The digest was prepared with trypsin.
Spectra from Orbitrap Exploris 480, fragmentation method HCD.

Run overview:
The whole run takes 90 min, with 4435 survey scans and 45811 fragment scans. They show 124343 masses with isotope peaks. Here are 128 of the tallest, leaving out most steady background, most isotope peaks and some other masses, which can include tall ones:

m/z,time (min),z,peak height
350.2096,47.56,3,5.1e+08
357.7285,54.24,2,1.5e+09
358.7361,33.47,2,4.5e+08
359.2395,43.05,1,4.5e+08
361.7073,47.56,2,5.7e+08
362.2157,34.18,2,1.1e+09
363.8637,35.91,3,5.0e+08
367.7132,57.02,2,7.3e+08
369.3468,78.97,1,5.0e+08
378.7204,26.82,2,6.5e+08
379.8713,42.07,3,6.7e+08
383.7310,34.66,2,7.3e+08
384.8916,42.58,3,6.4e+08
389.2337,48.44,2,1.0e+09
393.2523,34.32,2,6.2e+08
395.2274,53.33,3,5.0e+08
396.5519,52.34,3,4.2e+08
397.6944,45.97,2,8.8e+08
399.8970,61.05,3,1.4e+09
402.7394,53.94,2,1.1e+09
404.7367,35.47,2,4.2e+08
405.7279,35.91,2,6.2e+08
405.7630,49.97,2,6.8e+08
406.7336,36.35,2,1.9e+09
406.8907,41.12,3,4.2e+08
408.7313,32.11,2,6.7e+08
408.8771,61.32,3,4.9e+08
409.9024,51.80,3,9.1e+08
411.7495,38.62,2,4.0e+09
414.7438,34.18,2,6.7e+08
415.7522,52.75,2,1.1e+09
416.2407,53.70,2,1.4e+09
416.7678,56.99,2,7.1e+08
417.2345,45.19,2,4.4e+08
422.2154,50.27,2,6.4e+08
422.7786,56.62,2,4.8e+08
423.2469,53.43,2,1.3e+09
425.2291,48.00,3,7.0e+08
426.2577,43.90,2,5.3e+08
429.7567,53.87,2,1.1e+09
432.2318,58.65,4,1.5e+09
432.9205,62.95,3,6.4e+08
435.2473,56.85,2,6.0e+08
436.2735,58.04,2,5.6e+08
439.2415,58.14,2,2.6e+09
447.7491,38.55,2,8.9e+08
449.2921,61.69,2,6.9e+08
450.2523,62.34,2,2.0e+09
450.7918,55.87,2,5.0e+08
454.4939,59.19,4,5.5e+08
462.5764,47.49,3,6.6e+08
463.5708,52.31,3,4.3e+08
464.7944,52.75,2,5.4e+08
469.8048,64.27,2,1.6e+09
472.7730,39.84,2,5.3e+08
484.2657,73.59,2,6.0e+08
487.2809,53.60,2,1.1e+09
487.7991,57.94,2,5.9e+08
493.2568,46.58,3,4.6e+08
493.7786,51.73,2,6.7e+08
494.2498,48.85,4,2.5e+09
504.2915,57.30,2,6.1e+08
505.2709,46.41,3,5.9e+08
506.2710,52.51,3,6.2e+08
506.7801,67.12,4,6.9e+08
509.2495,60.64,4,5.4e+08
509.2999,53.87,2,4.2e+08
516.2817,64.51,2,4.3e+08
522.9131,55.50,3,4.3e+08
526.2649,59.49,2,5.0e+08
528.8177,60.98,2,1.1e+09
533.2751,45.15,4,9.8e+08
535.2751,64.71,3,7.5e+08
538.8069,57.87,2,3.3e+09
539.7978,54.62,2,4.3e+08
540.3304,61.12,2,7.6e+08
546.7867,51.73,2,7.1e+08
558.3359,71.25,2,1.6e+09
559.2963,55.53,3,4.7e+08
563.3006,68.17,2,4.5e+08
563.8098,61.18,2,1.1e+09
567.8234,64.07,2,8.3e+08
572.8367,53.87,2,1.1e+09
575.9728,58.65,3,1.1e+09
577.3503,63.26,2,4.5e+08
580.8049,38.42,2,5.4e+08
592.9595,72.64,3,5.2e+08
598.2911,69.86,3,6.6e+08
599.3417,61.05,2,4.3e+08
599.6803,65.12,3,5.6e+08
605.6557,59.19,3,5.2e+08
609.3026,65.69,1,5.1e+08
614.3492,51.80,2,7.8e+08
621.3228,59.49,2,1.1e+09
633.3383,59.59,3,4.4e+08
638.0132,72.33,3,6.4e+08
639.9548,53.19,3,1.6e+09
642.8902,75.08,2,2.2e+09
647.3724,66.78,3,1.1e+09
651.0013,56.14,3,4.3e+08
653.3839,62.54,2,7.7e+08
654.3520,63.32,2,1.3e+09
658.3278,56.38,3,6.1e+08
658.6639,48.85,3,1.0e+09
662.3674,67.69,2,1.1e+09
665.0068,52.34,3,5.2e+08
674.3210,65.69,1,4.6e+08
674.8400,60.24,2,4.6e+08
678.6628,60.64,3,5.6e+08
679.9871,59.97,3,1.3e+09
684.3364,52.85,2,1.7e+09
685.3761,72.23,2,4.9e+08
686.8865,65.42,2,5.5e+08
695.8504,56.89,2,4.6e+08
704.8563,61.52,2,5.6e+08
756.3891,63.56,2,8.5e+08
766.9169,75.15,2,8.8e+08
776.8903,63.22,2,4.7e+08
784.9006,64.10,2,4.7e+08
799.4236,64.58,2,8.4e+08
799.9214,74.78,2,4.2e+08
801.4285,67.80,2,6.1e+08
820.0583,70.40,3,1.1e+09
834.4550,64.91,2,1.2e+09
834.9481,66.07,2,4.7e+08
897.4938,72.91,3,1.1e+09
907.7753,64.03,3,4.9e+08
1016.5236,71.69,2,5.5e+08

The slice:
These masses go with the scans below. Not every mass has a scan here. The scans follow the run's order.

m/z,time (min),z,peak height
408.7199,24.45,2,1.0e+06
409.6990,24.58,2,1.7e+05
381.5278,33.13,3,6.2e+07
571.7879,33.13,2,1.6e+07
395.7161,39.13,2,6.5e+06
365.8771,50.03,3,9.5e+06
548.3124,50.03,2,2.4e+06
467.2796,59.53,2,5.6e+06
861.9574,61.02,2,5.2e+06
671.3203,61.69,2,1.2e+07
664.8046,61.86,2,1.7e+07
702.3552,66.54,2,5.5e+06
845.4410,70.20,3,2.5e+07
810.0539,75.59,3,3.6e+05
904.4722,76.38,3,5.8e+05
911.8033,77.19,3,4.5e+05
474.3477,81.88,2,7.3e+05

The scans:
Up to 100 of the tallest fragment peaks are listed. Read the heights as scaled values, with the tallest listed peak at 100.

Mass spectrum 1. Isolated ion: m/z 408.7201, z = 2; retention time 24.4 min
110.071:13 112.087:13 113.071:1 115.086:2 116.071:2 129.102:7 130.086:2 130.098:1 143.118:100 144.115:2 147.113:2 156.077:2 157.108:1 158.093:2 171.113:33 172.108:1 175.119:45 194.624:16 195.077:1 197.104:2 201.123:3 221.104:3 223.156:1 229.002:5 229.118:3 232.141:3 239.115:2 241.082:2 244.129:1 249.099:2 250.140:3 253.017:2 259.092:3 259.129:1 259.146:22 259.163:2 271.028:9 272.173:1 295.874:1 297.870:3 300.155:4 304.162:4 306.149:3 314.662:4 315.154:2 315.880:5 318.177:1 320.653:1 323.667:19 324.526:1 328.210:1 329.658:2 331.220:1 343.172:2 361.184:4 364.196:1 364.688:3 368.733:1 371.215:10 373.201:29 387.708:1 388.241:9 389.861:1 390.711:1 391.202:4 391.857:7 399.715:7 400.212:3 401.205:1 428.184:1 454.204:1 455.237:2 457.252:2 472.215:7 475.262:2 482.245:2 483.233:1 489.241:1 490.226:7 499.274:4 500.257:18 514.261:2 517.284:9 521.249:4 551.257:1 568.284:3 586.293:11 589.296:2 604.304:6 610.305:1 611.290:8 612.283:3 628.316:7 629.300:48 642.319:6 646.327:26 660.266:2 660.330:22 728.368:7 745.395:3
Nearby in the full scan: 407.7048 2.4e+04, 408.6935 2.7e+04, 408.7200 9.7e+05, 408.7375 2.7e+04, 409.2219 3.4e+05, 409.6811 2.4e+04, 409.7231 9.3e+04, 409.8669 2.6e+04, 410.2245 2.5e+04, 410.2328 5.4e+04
Leading candidate: AVEEGRR
Conf.: 99%
Marked peaks: 175.119 y_1, 331.220 y_2, 388.241 y_3, 517.284 y_4, 259.146 y_4++, 646.327 y_5, 323.667 y_5++, 745.395 y_6, 373.201 y_6++, 171.113 b_2, 300.155 b_3, 642.319 b_6, 157.108 y_1-H2O, 158.093 y_1-NH3, 371.215 y_3-NH3, 499.274 y_4-H2O, 500.257 y_4-NH3, 250.140 y_4-H2O++, 628.316 y_5-H2O, 629.300 y_5-NH3, 314.662 y_5-H2O++, 315.154 y_5-NH3++, 728.368 y_6-NH3, 364.196 y_6-H2O++, 364.688 y_6-NH3++, 143.118 a_2, 399.715 precursor-H2O++, 201.123 internal VE-CO, 229.118 internal VE, 241.082 internal EE-H2O, 259.092 internal EE, 343.172 internal EGR, 472.215 internal EEGR, 112.087 imm. R-NH3

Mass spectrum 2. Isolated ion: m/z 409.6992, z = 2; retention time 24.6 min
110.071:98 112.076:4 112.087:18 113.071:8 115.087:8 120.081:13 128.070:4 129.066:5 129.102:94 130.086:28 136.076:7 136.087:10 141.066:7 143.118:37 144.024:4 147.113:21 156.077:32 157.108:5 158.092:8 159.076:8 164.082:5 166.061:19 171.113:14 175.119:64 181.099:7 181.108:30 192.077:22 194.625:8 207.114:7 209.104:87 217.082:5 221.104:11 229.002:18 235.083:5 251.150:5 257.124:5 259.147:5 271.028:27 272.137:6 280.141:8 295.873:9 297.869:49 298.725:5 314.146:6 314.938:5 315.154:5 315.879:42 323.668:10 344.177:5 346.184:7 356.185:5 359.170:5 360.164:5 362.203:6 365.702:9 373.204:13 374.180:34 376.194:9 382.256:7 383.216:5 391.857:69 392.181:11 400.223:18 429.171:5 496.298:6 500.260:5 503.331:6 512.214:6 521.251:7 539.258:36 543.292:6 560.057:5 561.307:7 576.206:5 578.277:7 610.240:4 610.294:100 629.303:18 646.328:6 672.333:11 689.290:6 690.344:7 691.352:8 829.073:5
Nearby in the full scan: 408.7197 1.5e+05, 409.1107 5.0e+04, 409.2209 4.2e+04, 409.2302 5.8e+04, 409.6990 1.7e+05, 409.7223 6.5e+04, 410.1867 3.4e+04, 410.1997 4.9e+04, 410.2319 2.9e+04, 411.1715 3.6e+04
Leading candidate: AHAYSNR
Conf.: 98%
Marked peaks: 175.119 y_1, 376.194 y_3, 539.258 y_4, 610.294 y_5, 374.180 y_6++, 209.104 b_2, 280.141 b_3, 157.108 y_1-H2O, 158.092 y_1-NH3, 272.137 y_2-NH3, 359.170 y_3-NH3, 521.251 y_4-H2O, 181.108 a_2, 110.071 imm. H, 112.087 imm. R-NH3, 136.076 imm. Y

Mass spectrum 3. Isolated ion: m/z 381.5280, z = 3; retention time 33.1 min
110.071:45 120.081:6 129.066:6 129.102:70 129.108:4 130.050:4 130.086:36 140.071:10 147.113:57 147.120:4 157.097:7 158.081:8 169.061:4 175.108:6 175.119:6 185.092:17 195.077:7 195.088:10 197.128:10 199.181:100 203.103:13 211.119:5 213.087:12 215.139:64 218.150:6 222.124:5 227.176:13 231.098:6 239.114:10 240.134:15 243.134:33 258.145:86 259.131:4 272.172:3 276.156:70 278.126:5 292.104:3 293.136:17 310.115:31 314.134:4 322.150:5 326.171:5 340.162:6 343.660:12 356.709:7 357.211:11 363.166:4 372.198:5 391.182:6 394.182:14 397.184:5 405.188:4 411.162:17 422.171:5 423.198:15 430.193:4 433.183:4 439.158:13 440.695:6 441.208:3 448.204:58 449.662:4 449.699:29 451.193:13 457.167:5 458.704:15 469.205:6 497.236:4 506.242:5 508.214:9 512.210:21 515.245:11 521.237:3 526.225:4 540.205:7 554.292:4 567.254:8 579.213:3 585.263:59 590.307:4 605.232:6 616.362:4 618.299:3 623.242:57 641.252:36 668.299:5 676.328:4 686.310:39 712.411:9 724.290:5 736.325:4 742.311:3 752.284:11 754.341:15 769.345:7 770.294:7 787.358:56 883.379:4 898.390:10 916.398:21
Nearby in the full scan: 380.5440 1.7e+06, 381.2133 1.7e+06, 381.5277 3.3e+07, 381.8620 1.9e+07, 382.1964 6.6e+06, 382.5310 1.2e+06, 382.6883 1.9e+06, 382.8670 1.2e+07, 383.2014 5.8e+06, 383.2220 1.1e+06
Leading candidate: LLETTHGDEK
Conf.: 99%
Marked peaks: 147.113 y_1, 276.156 y_2, 391.182 y_3, 448.204 y_4, 585.263 y_5, 293.136 y_5++, 686.310 y_6, 343.660 y_6++, 787.358 y_7, 394.182 y_7++, 916.398 y_8, 458.704 y_8++, 515.245 y_9++, 227.176 b_2, 129.102 y_1-H2O, 130.086 y_1-NH3, 258.145 y_2-H2O, 259.131 y_2-NH3, 430.193 y_4-H2O, 567.254 y_5-H2O, 668.299 y_6-H2O, 769.345 y_7-H2O, 898.390 y_8-H2O, 449.699 y_8-H2O++, 506.242 y_9-H2O++, 199.181 a_2, 175.108 internal TT-CO, 185.092 internal TT-H2O, 195.088 internal HG, 203.103 internal TT, 211.119 internal TH-CO, 213.087 internal ET-H2O, 215.139 internal LE-CO, 231.098 internal ET, 239.114 internal TH, 243.134 internal LE, 310.115 internal HGD, 322.150 internal TTH-H2O, 340.162 internal TTH, 397.184 internal TTHG, 411.162 internal THGD, 439.158 internal HGDE, 469.205 internal ETTH, 110.071 imm. H

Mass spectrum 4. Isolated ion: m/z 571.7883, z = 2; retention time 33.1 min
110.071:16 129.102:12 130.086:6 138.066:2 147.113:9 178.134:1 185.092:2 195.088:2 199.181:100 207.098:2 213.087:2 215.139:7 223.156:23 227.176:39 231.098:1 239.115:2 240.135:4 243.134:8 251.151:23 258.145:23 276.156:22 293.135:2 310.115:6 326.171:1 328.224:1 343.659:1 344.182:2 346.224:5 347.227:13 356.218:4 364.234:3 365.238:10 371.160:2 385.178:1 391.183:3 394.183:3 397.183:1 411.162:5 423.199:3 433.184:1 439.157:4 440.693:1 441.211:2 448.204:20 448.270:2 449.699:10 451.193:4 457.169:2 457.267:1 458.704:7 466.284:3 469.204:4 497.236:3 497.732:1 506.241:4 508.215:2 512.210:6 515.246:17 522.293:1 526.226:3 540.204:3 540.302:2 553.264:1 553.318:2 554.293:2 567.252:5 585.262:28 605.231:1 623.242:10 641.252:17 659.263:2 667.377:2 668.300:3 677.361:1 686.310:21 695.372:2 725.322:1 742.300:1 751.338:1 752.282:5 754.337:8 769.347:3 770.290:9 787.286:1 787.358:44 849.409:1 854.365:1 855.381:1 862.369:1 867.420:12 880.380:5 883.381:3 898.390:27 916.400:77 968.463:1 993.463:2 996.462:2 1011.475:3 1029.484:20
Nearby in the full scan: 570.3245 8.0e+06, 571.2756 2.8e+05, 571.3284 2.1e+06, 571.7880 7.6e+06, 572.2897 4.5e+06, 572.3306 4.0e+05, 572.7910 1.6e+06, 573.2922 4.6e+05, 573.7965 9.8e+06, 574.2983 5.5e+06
The same neutral mass as scan 3, at another charge and at about the same time. Shared peaks include scan 3's y_5++, y_6, y_6++, y_7, y_7++, y_8, y_8++ and y_9++.
Leading candidate: LLETTHGDEK
Conf.: 99%
Marked peaks: 147.113 y_1, 276.156 y_2, 391.183 y_3, 448.204 y_4, 585.262 y_5, 293.135 y_5++, 686.310 y_6, 343.659 y_6++, 787.358 y_7, 394.183 y_7++, 916.400 y_8, 458.704 y_8++, 1029.484 y_9, 515.246 y_9++, 227.176 b_2, 356.218 b_3, 457.267 b_4, 695.372 b_6, 867.420 b_8, 996.462 b_9, 129.102 y_1-H2O, 130.086 y_1-NH3, 258.145 y_2-H2O, 567.252 y_5-H2O, 668.300 y_6-H2O, 769.347 y_7-H2O, 385.178 y_7-H2O++, 898.390 y_8-H2O, 449.699 y_8-H2O++, 1011.475 y_9-H2O, 506.241 y_9-H2O++, 540.302 b_5-H2O, 677.361 b_6-H2O, 849.409 b_8-H2O, 199.181 a_2, 328.224 a_3, 667.377 a_6, 968.463 a_9, 195.088 internal HG, 213.087 internal ET-H2O, 215.139 internal LE-CO, 231.098 internal ET, 239.115 internal TH, 243.134 internal LE, 310.115 internal HGD, 326.171 internal LET-H2O, 344.182 internal LET, 397.183 internal TTHG, 411.162 internal THGD, 439.157 internal HGDE, 469.204 internal ETTH, 110.071 imm. H

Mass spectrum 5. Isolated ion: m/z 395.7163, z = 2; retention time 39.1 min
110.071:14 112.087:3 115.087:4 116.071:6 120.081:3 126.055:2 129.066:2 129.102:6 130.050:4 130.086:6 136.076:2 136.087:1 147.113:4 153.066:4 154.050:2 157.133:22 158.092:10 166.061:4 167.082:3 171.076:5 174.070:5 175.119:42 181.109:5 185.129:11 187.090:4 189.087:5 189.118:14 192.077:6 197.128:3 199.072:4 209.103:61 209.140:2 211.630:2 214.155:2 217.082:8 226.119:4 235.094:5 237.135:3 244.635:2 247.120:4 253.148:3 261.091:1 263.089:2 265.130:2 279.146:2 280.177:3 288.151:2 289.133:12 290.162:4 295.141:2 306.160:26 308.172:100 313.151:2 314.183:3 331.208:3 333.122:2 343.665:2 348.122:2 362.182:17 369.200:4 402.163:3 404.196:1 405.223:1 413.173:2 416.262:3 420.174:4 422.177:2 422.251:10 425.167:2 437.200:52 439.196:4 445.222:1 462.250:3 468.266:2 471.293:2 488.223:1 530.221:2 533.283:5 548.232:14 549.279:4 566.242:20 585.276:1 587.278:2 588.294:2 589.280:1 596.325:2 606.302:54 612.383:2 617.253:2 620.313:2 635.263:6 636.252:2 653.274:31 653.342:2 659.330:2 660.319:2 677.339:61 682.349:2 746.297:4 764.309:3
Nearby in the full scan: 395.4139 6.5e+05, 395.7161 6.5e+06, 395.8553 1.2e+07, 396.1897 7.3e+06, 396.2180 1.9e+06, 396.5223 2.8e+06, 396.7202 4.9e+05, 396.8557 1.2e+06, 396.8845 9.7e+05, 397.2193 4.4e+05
Leading candidate: IAGSMGVR
Conf.: 98%
Marked peaks: 175.119 y_1, 331.208 y_3, 462.250 y_4, 549.279 y_5, 606.302 y_6, 677.339 y_7, 185.129 b_2, 158.092 y_1-NH3, 314.183 y_3-NH3, 445.222 y_4-NH3, 588.294 y_6-H2O, 589.280 y_6-NH3, 295.141 y_6-NH3++, 659.330 y_7-H2O, 660.319 y_7-NH3, 157.133 a_2, 214.155 a_3, 333.122 internal GSMG, 112.087 imm. R-NH3
Looks chimeric with: AHVPQSEMMR [z=3] - 209.103 b_2, 306.160 y_2, 308.172 b_3, 405.223 b_4, 437.200 y_3, 533.283 b_5, 566.242 y_4, 620.313 b_6, 653.274 y_5

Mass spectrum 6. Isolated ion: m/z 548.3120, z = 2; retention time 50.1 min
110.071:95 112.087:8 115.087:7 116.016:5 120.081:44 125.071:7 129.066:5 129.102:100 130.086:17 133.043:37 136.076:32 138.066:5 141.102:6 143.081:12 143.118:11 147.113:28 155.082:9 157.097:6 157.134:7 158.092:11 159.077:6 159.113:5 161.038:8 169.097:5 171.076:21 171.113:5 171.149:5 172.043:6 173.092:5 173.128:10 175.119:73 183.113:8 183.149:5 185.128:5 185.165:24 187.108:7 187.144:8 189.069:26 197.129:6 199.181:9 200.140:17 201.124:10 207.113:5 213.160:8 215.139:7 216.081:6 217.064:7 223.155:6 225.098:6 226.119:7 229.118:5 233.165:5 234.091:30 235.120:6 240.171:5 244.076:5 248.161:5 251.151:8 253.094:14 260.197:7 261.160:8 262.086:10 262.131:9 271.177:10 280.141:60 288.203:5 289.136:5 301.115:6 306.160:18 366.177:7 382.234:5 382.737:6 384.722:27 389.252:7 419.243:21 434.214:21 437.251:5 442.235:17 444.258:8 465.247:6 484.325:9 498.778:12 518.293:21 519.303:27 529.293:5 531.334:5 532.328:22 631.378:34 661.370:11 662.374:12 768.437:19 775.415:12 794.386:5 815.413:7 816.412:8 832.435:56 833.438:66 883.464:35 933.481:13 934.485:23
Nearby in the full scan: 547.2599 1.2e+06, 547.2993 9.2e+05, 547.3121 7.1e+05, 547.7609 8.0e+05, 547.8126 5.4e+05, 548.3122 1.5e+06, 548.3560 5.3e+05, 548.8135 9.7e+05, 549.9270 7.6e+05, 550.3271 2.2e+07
Leading candidate: VLDHLETLR
Conf.: 99%
Marked peaks: 175.119 y_1, 288.203 y_2, 389.252 y_3, 518.293 y_4, 631.378 y_5, 768.437 y_6, 384.722 y_6++, 883.464 y_7, 442.235 y_7++, 498.778 y_8++, 213.160 b_2, 465.247 b_4, 158.092 y_1-NH3, 271.177 y_2-NH3, 185.165 a_2, 437.251 a_4, 366.177 internal LDH, 110.071 imm. H, 112.087 imm. R-NH3

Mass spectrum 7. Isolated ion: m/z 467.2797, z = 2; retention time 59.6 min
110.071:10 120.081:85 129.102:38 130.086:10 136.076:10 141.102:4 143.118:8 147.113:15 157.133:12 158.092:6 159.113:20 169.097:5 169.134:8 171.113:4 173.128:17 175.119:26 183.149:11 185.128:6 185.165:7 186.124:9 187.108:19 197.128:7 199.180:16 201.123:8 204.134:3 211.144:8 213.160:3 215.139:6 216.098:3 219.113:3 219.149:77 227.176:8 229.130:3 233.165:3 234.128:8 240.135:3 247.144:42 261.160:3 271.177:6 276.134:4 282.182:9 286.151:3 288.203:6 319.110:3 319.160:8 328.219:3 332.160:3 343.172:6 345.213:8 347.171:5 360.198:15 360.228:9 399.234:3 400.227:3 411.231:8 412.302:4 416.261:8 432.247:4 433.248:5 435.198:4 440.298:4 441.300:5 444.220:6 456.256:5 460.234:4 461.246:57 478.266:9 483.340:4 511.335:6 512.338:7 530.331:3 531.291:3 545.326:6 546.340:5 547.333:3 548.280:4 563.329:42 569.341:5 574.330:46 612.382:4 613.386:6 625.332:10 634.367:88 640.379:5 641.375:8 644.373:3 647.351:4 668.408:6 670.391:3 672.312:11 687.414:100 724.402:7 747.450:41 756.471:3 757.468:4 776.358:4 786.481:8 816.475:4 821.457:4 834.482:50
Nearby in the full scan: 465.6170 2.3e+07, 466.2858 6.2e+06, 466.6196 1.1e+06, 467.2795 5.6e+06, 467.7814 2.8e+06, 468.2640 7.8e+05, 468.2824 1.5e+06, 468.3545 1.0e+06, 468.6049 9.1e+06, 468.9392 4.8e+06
Leading candidate: FVLITGGAR
Conf.: 99%
Marked peaks: 175.119 y_1, 360.198 y_4, 461.246 y_5, 574.330 y_6, 687.414 y_7, 786.481 y_8, 247.144 b_2, 360.228 b_3, 158.092 y_1-NH3, 286.151 y_3-NH3, 343.172 y_4-NH3, 444.220 y_5-NH3, 229.130 b_2-H2O, 670.391 b_7-H2O, 219.149 a_2, 216.098 internal TGG, 120.081 imm. F

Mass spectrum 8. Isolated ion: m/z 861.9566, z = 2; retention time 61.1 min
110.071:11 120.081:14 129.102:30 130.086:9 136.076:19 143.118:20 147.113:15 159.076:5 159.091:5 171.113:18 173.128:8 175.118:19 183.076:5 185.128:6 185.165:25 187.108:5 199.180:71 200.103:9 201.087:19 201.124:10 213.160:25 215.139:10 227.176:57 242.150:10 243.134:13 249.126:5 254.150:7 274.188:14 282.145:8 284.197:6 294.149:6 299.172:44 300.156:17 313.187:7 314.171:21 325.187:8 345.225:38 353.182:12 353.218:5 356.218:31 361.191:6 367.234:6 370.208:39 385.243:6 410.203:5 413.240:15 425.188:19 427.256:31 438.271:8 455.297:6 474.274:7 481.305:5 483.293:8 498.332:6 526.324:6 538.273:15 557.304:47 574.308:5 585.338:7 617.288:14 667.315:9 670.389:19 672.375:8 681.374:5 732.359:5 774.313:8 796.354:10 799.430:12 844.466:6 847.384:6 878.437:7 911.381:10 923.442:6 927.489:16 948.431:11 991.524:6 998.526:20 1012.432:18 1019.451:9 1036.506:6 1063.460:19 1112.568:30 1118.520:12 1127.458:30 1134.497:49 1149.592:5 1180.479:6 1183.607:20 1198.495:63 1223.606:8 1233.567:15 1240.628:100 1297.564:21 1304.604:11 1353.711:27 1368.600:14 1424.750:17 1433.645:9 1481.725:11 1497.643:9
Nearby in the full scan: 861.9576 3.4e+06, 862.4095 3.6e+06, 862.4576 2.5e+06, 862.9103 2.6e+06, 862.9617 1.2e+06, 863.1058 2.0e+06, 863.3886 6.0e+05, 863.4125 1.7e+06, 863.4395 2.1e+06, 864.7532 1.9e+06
Leading candidate: GLQALGANAQELPDGLR
Conf.: 99%
Marked peaks: 175.118 y_1, 345.225 y_3, 557.304 y_5, 670.389 y_6, 799.430 y_7, 927.489 y_8, 998.526 y_9, 1112.568 y_10, 1183.607 y_11, 1240.628 y_12, 1353.711 y_13, 1424.750 y_14, 171.113 b_2, 299.172 b_3, 370.208 b_4, 483.293 b_5, 1223.606 y_12-NH3, 282.145 b_3-NH3, 353.182 b_4-NH3, 1036.506 b_11-NH3, 1149.592 b_12-NH3, 143.118 a_2, 455.297 a_5, 242.150 internal ALG, 313.187 internal LQA

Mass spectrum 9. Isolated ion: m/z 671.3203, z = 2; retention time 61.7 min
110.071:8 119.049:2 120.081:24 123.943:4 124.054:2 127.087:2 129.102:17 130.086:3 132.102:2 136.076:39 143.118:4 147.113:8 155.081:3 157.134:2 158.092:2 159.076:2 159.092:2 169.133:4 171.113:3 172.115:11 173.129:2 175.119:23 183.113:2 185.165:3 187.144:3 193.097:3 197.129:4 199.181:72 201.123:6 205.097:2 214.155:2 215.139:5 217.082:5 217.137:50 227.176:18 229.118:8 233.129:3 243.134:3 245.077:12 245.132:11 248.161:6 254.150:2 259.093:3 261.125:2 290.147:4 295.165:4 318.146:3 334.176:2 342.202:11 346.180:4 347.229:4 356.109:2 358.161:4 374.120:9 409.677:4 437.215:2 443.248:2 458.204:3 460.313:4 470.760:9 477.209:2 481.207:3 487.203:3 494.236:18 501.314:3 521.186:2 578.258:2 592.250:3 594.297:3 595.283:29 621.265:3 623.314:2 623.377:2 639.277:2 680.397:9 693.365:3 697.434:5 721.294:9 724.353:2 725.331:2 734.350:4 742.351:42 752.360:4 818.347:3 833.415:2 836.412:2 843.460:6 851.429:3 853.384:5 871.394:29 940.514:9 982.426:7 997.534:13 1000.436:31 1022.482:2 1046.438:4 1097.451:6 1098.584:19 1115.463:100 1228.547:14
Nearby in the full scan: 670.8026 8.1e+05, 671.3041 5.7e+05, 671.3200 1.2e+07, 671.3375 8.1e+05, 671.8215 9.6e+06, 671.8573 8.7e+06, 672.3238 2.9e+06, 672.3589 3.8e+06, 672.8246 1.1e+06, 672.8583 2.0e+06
Leading candidate: LLDEEFTGFDR
Conf.: 99%
Marked peaks: 175.119 y_1, 290.147 y_2, 437.215 y_3, 494.236 y_4, 595.283 y_5, 742.351 y_6, 871.394 y_7, 1000.436 y_8, 1115.463 y_9, 1228.547 y_10, 227.176 b_2, 342.202 b_3, 158.092 y_1-NH3, 477.209 y_4-NH3, 578.258 y_5-NH3, 725.331 y_6-NH3, 853.384 y_7-H2O, 982.426 y_8-H2O, 1097.451 y_9-H2O, 199.181 a_2, 159.076 internal TG, 201.123 internal LD-CO, 205.097 internal GF, 217.082 internal DE-CO, 229.118 internal LD, 245.077 internal DE, 259.093 internal EE, 356.109 internal DEE-H2O, 358.161 internal LDE, 374.120 internal DEE, 487.203 internal LDEE, 521.186 internal DEEF, 120.081 imm. F

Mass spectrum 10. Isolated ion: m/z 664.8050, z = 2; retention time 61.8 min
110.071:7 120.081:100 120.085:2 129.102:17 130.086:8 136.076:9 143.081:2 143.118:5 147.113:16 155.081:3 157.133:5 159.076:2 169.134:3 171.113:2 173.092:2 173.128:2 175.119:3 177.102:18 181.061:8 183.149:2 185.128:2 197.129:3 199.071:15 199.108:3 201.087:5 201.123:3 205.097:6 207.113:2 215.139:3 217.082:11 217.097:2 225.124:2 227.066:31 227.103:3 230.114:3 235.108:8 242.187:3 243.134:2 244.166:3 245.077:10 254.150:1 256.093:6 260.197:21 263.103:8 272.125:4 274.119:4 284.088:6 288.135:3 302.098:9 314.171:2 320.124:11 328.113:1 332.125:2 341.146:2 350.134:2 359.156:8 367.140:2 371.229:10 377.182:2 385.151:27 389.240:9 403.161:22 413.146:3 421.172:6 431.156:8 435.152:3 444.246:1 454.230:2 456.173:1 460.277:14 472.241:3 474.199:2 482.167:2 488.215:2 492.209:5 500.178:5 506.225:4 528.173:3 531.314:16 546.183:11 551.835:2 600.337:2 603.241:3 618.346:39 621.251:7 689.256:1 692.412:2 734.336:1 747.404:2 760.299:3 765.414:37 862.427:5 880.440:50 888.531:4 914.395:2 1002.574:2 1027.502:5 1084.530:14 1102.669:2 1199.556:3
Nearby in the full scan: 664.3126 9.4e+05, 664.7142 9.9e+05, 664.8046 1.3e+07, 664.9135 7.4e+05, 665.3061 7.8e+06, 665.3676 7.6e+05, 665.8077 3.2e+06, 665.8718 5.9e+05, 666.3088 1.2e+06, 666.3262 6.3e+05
Leading candidate: EDGFDFSAAELK
Conf.: 99%
Marked peaks: 147.113 y_1, 260.197 y_2, 389.240 y_3, 460.277 y_4, 531.314 y_5, 618.346 y_6, 765.414 y_7, 880.440 y_8, 1027.502 y_9, 1084.530 y_10, 1199.556 y_11, 245.077 b_2, 302.098 b_3, 129.102 y_1-H2O, 130.086 y_1-NH3, 242.187 y_2-H2O, 371.229 y_3-H2O, 600.337 y_6-H2O, 747.404 y_7-H2O, 862.427 y_8-H2O, 227.066 b_2-H2O, 284.088 b_3-H2O, 431.156 b_4-H2O, 546.183 b_5-H2O, 217.082 a_2, 143.081 internal AA, 159.076 internal SA, 173.092 internal AE-CO, 177.102 internal GF-CO, 201.087 internal AE, 205.097 internal GF, 207.113 internal FS-CO, 215.139 internal EL-CO, 217.097 internal FS-H2O, 225.124 internal EL-H2O, 230.114 internal SAA, 235.108 internal FS, 243.134 internal EL, 263.103 internal FD, 272.125 internal AAE, 314.171 internal AEL, 320.124 internal DGF, 332.125 internal DFS-H2O, 350.134 internal DFS, 359.156 internal SAAE, 377.182 internal FSAA, 421.172 internal DFSA, 435.152 internal DGFD, 120.081 imm. F

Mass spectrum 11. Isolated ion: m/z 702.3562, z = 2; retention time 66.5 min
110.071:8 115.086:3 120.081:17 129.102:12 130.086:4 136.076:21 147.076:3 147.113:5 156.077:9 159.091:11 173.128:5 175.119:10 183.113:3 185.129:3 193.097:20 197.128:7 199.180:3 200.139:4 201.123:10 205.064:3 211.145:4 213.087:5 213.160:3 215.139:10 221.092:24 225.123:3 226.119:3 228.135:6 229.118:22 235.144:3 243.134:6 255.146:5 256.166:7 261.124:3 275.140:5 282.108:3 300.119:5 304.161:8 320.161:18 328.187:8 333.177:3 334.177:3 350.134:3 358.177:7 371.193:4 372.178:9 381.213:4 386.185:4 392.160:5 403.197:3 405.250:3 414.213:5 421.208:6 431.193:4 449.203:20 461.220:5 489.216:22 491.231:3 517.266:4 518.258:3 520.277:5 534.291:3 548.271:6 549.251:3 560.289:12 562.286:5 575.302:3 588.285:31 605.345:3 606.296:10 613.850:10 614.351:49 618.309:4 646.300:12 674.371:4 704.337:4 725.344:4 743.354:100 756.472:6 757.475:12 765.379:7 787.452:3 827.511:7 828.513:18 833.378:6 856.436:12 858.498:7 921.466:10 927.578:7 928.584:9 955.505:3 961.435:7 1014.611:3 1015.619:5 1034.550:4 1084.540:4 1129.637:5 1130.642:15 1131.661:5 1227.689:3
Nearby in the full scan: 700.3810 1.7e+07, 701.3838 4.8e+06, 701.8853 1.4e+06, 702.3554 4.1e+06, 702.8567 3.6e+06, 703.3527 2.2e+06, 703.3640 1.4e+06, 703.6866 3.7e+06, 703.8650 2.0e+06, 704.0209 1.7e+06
Leading candidate: GYVEVLPPYMVH
Conf.: 99%
Marked peaks: 156.077 y_1, 255.146 y_2, 386.185 y_3, 549.251 y_4, 646.300 y_5, 743.354 y_6, 372.178 y_6++, 856.436 y_7, 955.505 y_8, 1084.540 y_9, 221.092 b_2, 320.161 b_3, 449.203 b_4, 548.271 b_5, 431.193 b_4-H2O, 193.097 a_2, 421.208 a_4, 520.277 a_5, 328.187 internal VEV, 358.177 internal PPY, 392.160 internal PYM, 489.216 internal PPYM, 491.231 internal PYMV, 588.285 internal PPYMV, 110.071 imm. H, 136.076 imm. Y

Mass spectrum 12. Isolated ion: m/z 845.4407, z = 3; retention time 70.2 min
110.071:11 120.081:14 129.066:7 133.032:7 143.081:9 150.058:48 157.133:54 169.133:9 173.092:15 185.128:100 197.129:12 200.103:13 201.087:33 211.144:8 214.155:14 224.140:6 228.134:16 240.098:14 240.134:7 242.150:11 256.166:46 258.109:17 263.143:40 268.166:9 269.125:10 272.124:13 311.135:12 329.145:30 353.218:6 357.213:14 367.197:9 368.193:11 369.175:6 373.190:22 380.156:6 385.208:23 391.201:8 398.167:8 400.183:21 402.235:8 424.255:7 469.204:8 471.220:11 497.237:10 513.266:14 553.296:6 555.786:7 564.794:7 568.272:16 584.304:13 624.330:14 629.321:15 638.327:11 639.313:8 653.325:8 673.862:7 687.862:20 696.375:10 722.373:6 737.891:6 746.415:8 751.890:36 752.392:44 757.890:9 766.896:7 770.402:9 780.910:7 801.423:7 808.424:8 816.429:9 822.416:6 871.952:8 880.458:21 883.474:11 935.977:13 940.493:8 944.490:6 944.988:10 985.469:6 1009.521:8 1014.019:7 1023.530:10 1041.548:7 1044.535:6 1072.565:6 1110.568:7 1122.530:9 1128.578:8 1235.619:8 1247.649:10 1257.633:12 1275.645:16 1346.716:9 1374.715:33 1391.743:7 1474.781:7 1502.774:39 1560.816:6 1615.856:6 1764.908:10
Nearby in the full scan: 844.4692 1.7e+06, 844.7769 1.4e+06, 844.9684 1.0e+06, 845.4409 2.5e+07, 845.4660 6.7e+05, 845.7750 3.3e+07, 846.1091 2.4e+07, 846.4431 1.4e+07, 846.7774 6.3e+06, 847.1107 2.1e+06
Leading candidate: LAAEQASVPVALHLDHGTSFVQIM
Conf.: 90%
Marked peaks: 150.058 y_1, 263.143 y_2, 391.201 y_3, 1764.908 y_16, 185.128 b_2, 256.166 b_3, 385.208 b_4, 513.266 b_5, 584.304 b_6, 770.402 b_8, 1072.565 b_21++, 373.190 y_3-H2O, 367.197 b_4-H2O, 653.325 b_7-H2O, 752.392 b_8-H2O, 940.493 b_19-H2O++, 1014.019 b_20-H2O++, 157.133 a_2, 357.213 a_4, 268.166 internal PVA, 272.124 internal AAE, 311.135 internal AEQ-H2O, 329.145 internal AEQ, 400.183 internal AAEQ, 110.071 imm. H, 120.081 imm. F

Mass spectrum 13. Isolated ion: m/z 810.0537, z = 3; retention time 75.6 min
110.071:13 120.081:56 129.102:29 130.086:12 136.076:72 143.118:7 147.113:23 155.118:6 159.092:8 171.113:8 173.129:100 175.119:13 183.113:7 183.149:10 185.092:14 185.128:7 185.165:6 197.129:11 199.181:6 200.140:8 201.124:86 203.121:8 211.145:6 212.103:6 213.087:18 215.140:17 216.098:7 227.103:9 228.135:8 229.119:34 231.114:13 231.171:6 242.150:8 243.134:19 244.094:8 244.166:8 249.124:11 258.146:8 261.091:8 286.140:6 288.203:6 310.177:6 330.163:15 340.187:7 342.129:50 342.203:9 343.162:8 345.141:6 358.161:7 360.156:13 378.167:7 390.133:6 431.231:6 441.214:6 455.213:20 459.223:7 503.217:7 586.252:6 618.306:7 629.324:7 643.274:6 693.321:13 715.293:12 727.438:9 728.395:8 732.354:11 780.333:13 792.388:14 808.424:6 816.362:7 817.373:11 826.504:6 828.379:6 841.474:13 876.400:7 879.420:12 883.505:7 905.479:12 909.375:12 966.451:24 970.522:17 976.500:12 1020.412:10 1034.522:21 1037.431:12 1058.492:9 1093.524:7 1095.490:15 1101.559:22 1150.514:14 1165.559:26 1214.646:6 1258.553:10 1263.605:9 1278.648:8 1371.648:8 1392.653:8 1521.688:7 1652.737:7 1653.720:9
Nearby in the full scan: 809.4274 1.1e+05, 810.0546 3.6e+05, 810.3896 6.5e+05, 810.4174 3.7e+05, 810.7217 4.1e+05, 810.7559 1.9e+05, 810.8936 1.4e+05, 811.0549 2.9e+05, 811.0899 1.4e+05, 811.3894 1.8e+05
Leading candidate: SLEFTVVMEELIQEHSDMYK
Conf.: 99%
Marked peaks: 147.113 y_1, 310.177 y_2, 441.214 y_3, 643.274 y_5, 780.333 y_6, 909.375 y_7, 1037.431 y_8, 1150.514 y_9, 1263.605 y_10, 1392.653 y_11, 1521.688 y_12, 1652.737 y_13, 876.400 y_14++, 201.124 b_2, 330.163 b_3, 1165.559 b_10, 129.102 y_1-H2O, 130.086 y_1-NH3, 1020.412 y_8-NH3, 183.113 b_2-H2O, 459.223 b_4-H2O, 173.129 a_2, 203.121 internal VM-CO, 215.140 internal LE-CO, 231.114 internal VM, 242.150 internal IQ, 243.134 internal LE, 249.124 internal FT, 261.091 internal ME, 360.156 internal VME, 378.167 internal EFT, 390.133 internal MEE, 431.231 internal TVVM, 503.217 internal MEEL, 110.071 imm. H, 120.081 imm. F, 136.076 imm. Y

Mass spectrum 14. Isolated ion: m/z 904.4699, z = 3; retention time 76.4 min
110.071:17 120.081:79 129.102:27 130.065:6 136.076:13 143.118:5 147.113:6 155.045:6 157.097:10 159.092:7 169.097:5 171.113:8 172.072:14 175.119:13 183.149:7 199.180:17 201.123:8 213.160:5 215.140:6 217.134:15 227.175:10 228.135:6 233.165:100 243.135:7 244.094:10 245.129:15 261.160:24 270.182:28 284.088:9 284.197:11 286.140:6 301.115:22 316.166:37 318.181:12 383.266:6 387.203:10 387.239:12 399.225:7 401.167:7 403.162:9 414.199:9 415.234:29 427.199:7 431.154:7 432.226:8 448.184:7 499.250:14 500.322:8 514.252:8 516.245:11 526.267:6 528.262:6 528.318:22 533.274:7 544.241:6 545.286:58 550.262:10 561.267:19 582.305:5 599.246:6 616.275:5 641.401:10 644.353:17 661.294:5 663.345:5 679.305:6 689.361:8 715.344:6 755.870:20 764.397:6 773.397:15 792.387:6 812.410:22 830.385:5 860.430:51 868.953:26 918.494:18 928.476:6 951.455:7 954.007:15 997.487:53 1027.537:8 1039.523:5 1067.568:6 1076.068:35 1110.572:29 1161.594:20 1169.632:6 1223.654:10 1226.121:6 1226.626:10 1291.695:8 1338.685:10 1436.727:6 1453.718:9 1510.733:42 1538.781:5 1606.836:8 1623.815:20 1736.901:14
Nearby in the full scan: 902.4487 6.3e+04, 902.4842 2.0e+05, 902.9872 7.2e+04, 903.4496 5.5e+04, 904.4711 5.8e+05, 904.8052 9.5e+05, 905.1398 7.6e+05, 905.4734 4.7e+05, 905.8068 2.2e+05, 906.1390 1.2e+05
Leading candidate: FIGNEPFAVLLGDDIIHSEVPC[Carbamidomethyl]LR
Conf.: 99%
Marked peaks: 175.119 y_1, 545.286 y_4, 644.353 y_5, 773.397 y_6, 387.203 y_6++, 860.430 y_7, 997.487 y_8, 499.250 y_8++, 1110.572 y_9, 1223.654 y_10, 1338.685 y_11, 1453.718 y_12, 1510.733 y_13, 755.870 y_13++, 1623.815 y_14, 812.410 y_14++, 1736.901 y_15, 868.953 y_15++, 918.494 y_16++, 954.007 y_17++, 1027.537 y_18++, 1076.068 y_19++, 1226.121 y_22++, 261.160 b_2, 318.181 b_3, 432.226 b_4, 561.267 b_5, 528.262 y_4-NH3, 544.241 b_5-NH3, 233.165 a_2, 533.274 a_5, 143.118 internal IG-CO, 171.113 internal IG, 172.072 internal GN, 199.180 internal LL-CO, 213.160 internal VL, 217.134 internal PF-CO, 227.175 internal LL, 244.094 internal NE, 245.129 internal PF, 284.197 internal AVL, 286.140 internal LGD, 301.115 internal GNE, 316.166 internal PFA, 383.266 internal VLLG, 399.225 internal LLGD, 401.167 internal LGDD, 414.199 internal IGNE, 415.234 internal PFAV, 528.318 internal PFAVL, 641.401 internal PFAVLL, 110.071 imm. H, 120.081 imm. F, 1226.626 y_22++ 13C

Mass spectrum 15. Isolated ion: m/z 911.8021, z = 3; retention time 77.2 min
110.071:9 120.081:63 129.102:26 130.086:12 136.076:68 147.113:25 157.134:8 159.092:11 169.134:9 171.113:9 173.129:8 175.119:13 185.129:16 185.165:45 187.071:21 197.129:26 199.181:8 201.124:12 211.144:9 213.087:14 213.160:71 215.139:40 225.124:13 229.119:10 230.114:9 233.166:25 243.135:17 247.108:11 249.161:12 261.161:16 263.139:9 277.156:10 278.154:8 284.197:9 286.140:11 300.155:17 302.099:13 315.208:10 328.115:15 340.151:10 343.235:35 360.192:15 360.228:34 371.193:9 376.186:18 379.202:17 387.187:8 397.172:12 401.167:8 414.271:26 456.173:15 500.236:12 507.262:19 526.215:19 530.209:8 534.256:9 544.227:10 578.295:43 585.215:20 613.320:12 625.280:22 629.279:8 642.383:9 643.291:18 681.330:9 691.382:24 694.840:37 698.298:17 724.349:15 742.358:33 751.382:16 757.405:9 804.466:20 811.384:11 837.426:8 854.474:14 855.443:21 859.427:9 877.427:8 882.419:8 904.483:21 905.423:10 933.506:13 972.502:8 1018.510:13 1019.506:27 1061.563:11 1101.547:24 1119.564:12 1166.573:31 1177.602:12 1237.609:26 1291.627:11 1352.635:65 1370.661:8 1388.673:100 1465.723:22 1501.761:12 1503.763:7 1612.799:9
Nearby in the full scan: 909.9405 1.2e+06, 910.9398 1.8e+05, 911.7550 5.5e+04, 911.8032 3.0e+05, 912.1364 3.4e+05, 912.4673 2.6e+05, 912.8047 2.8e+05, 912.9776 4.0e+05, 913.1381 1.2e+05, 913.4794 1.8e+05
Leading candidate: EIDGEVVLYTILPDDQELLAQTMK
Conf.: 99%
Marked peaks: 147.113 y_1, 278.154 y_2, 379.202 y_3, 507.262 y_4, 578.295 y_5, 691.382 y_6, 804.466 y_7, 933.506 y_8, 1061.563 y_9, 1291.627 y_11, 1388.673 y_12, 694.840 y_12++, 1501.761 y_13, 751.382 y_13++, 243.135 b_2, 544.227 b_5, 643.291 b_6, 742.358 b_7, 855.443 b_8, 1018.510 b_9, 1119.564 b_10, 129.102 y_1-H2O, 130.086 y_1-NH3, 1370.661 y_12-H2O, 1237.609 y_22-NH3++, 225.124 b_2-H2O, 340.151 b_3-H2O, 397.172 b_4-H2O, 526.215 b_5-H2O, 625.280 b_6-H2O, 724.349 b_7-H2O, 837.426 b_8-H2O, 1101.547 b_10-H2O, 215.139 a_2, 157.134 internal LA-CO, 185.129 internal LA, 185.165 internal VL-CO, 187.071 internal GE, 201.124 internal ID-CO, 211.144 internal LP, 213.087 internal PD, 213.160 internal VL, 229.119 internal ID, 230.114 internal QT, 249.161 internal LY-CO, 277.156 internal LY, 286.140 internal IDG, 302.099 internal DGE, 328.115 internal PDD, 371.193 internal QEL, 401.167 internal DGEV, 456.173 internal PDDQ, 585.215 internal PDDQE, 698.298 internal PDDQEL, 136.076 imm. Y

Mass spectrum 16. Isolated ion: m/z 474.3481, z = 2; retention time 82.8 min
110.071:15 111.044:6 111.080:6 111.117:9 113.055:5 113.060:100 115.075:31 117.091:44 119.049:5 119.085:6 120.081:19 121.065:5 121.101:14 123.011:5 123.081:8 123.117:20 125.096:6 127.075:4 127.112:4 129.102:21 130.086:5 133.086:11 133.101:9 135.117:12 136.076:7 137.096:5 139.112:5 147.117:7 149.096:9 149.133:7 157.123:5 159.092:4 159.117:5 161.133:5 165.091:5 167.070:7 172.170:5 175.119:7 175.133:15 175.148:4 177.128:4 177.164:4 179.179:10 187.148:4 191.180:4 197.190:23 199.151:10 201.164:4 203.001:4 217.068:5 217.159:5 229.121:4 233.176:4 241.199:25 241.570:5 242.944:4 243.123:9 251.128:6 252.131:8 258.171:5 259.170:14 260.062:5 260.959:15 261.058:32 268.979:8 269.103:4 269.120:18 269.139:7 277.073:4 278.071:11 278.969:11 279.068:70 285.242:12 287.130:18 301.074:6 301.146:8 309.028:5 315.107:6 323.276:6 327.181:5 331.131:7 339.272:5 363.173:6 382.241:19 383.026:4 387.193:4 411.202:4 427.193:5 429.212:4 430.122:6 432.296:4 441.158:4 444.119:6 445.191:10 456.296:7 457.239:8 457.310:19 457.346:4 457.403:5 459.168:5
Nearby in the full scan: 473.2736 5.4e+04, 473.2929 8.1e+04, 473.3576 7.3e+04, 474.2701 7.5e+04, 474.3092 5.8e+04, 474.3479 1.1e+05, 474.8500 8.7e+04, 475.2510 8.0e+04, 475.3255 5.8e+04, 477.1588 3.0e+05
Leading candidate: unknown

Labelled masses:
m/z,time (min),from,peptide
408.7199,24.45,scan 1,AVEEGRR
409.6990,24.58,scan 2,AHAYSNR
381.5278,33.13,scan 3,LLETTHGDEK
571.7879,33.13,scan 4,LLETTHGDEK
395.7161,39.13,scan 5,IAGSMGVR
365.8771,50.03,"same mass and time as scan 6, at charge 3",VLDHLETLR
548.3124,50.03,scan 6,VLDHLETLR
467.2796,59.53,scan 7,FVLITGGAR
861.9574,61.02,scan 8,GLQALGANAQELPDGLR
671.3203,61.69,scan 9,LLDEEFTGFDR
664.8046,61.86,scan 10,EDGFDFSAAELK
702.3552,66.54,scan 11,GYVEVLPPYMVH
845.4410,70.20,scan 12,LAAEQASVPVALHLDHGTSFVQIM
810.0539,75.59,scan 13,SLEFTVVMEELIQEHSDMYK
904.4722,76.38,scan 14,FIGNEPFAVLLGDDIIHSEVPC[Carbamidomethyl]LR
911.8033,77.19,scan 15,EIDGEVVLYTILPDDQELLAQTMK
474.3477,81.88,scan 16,unassigned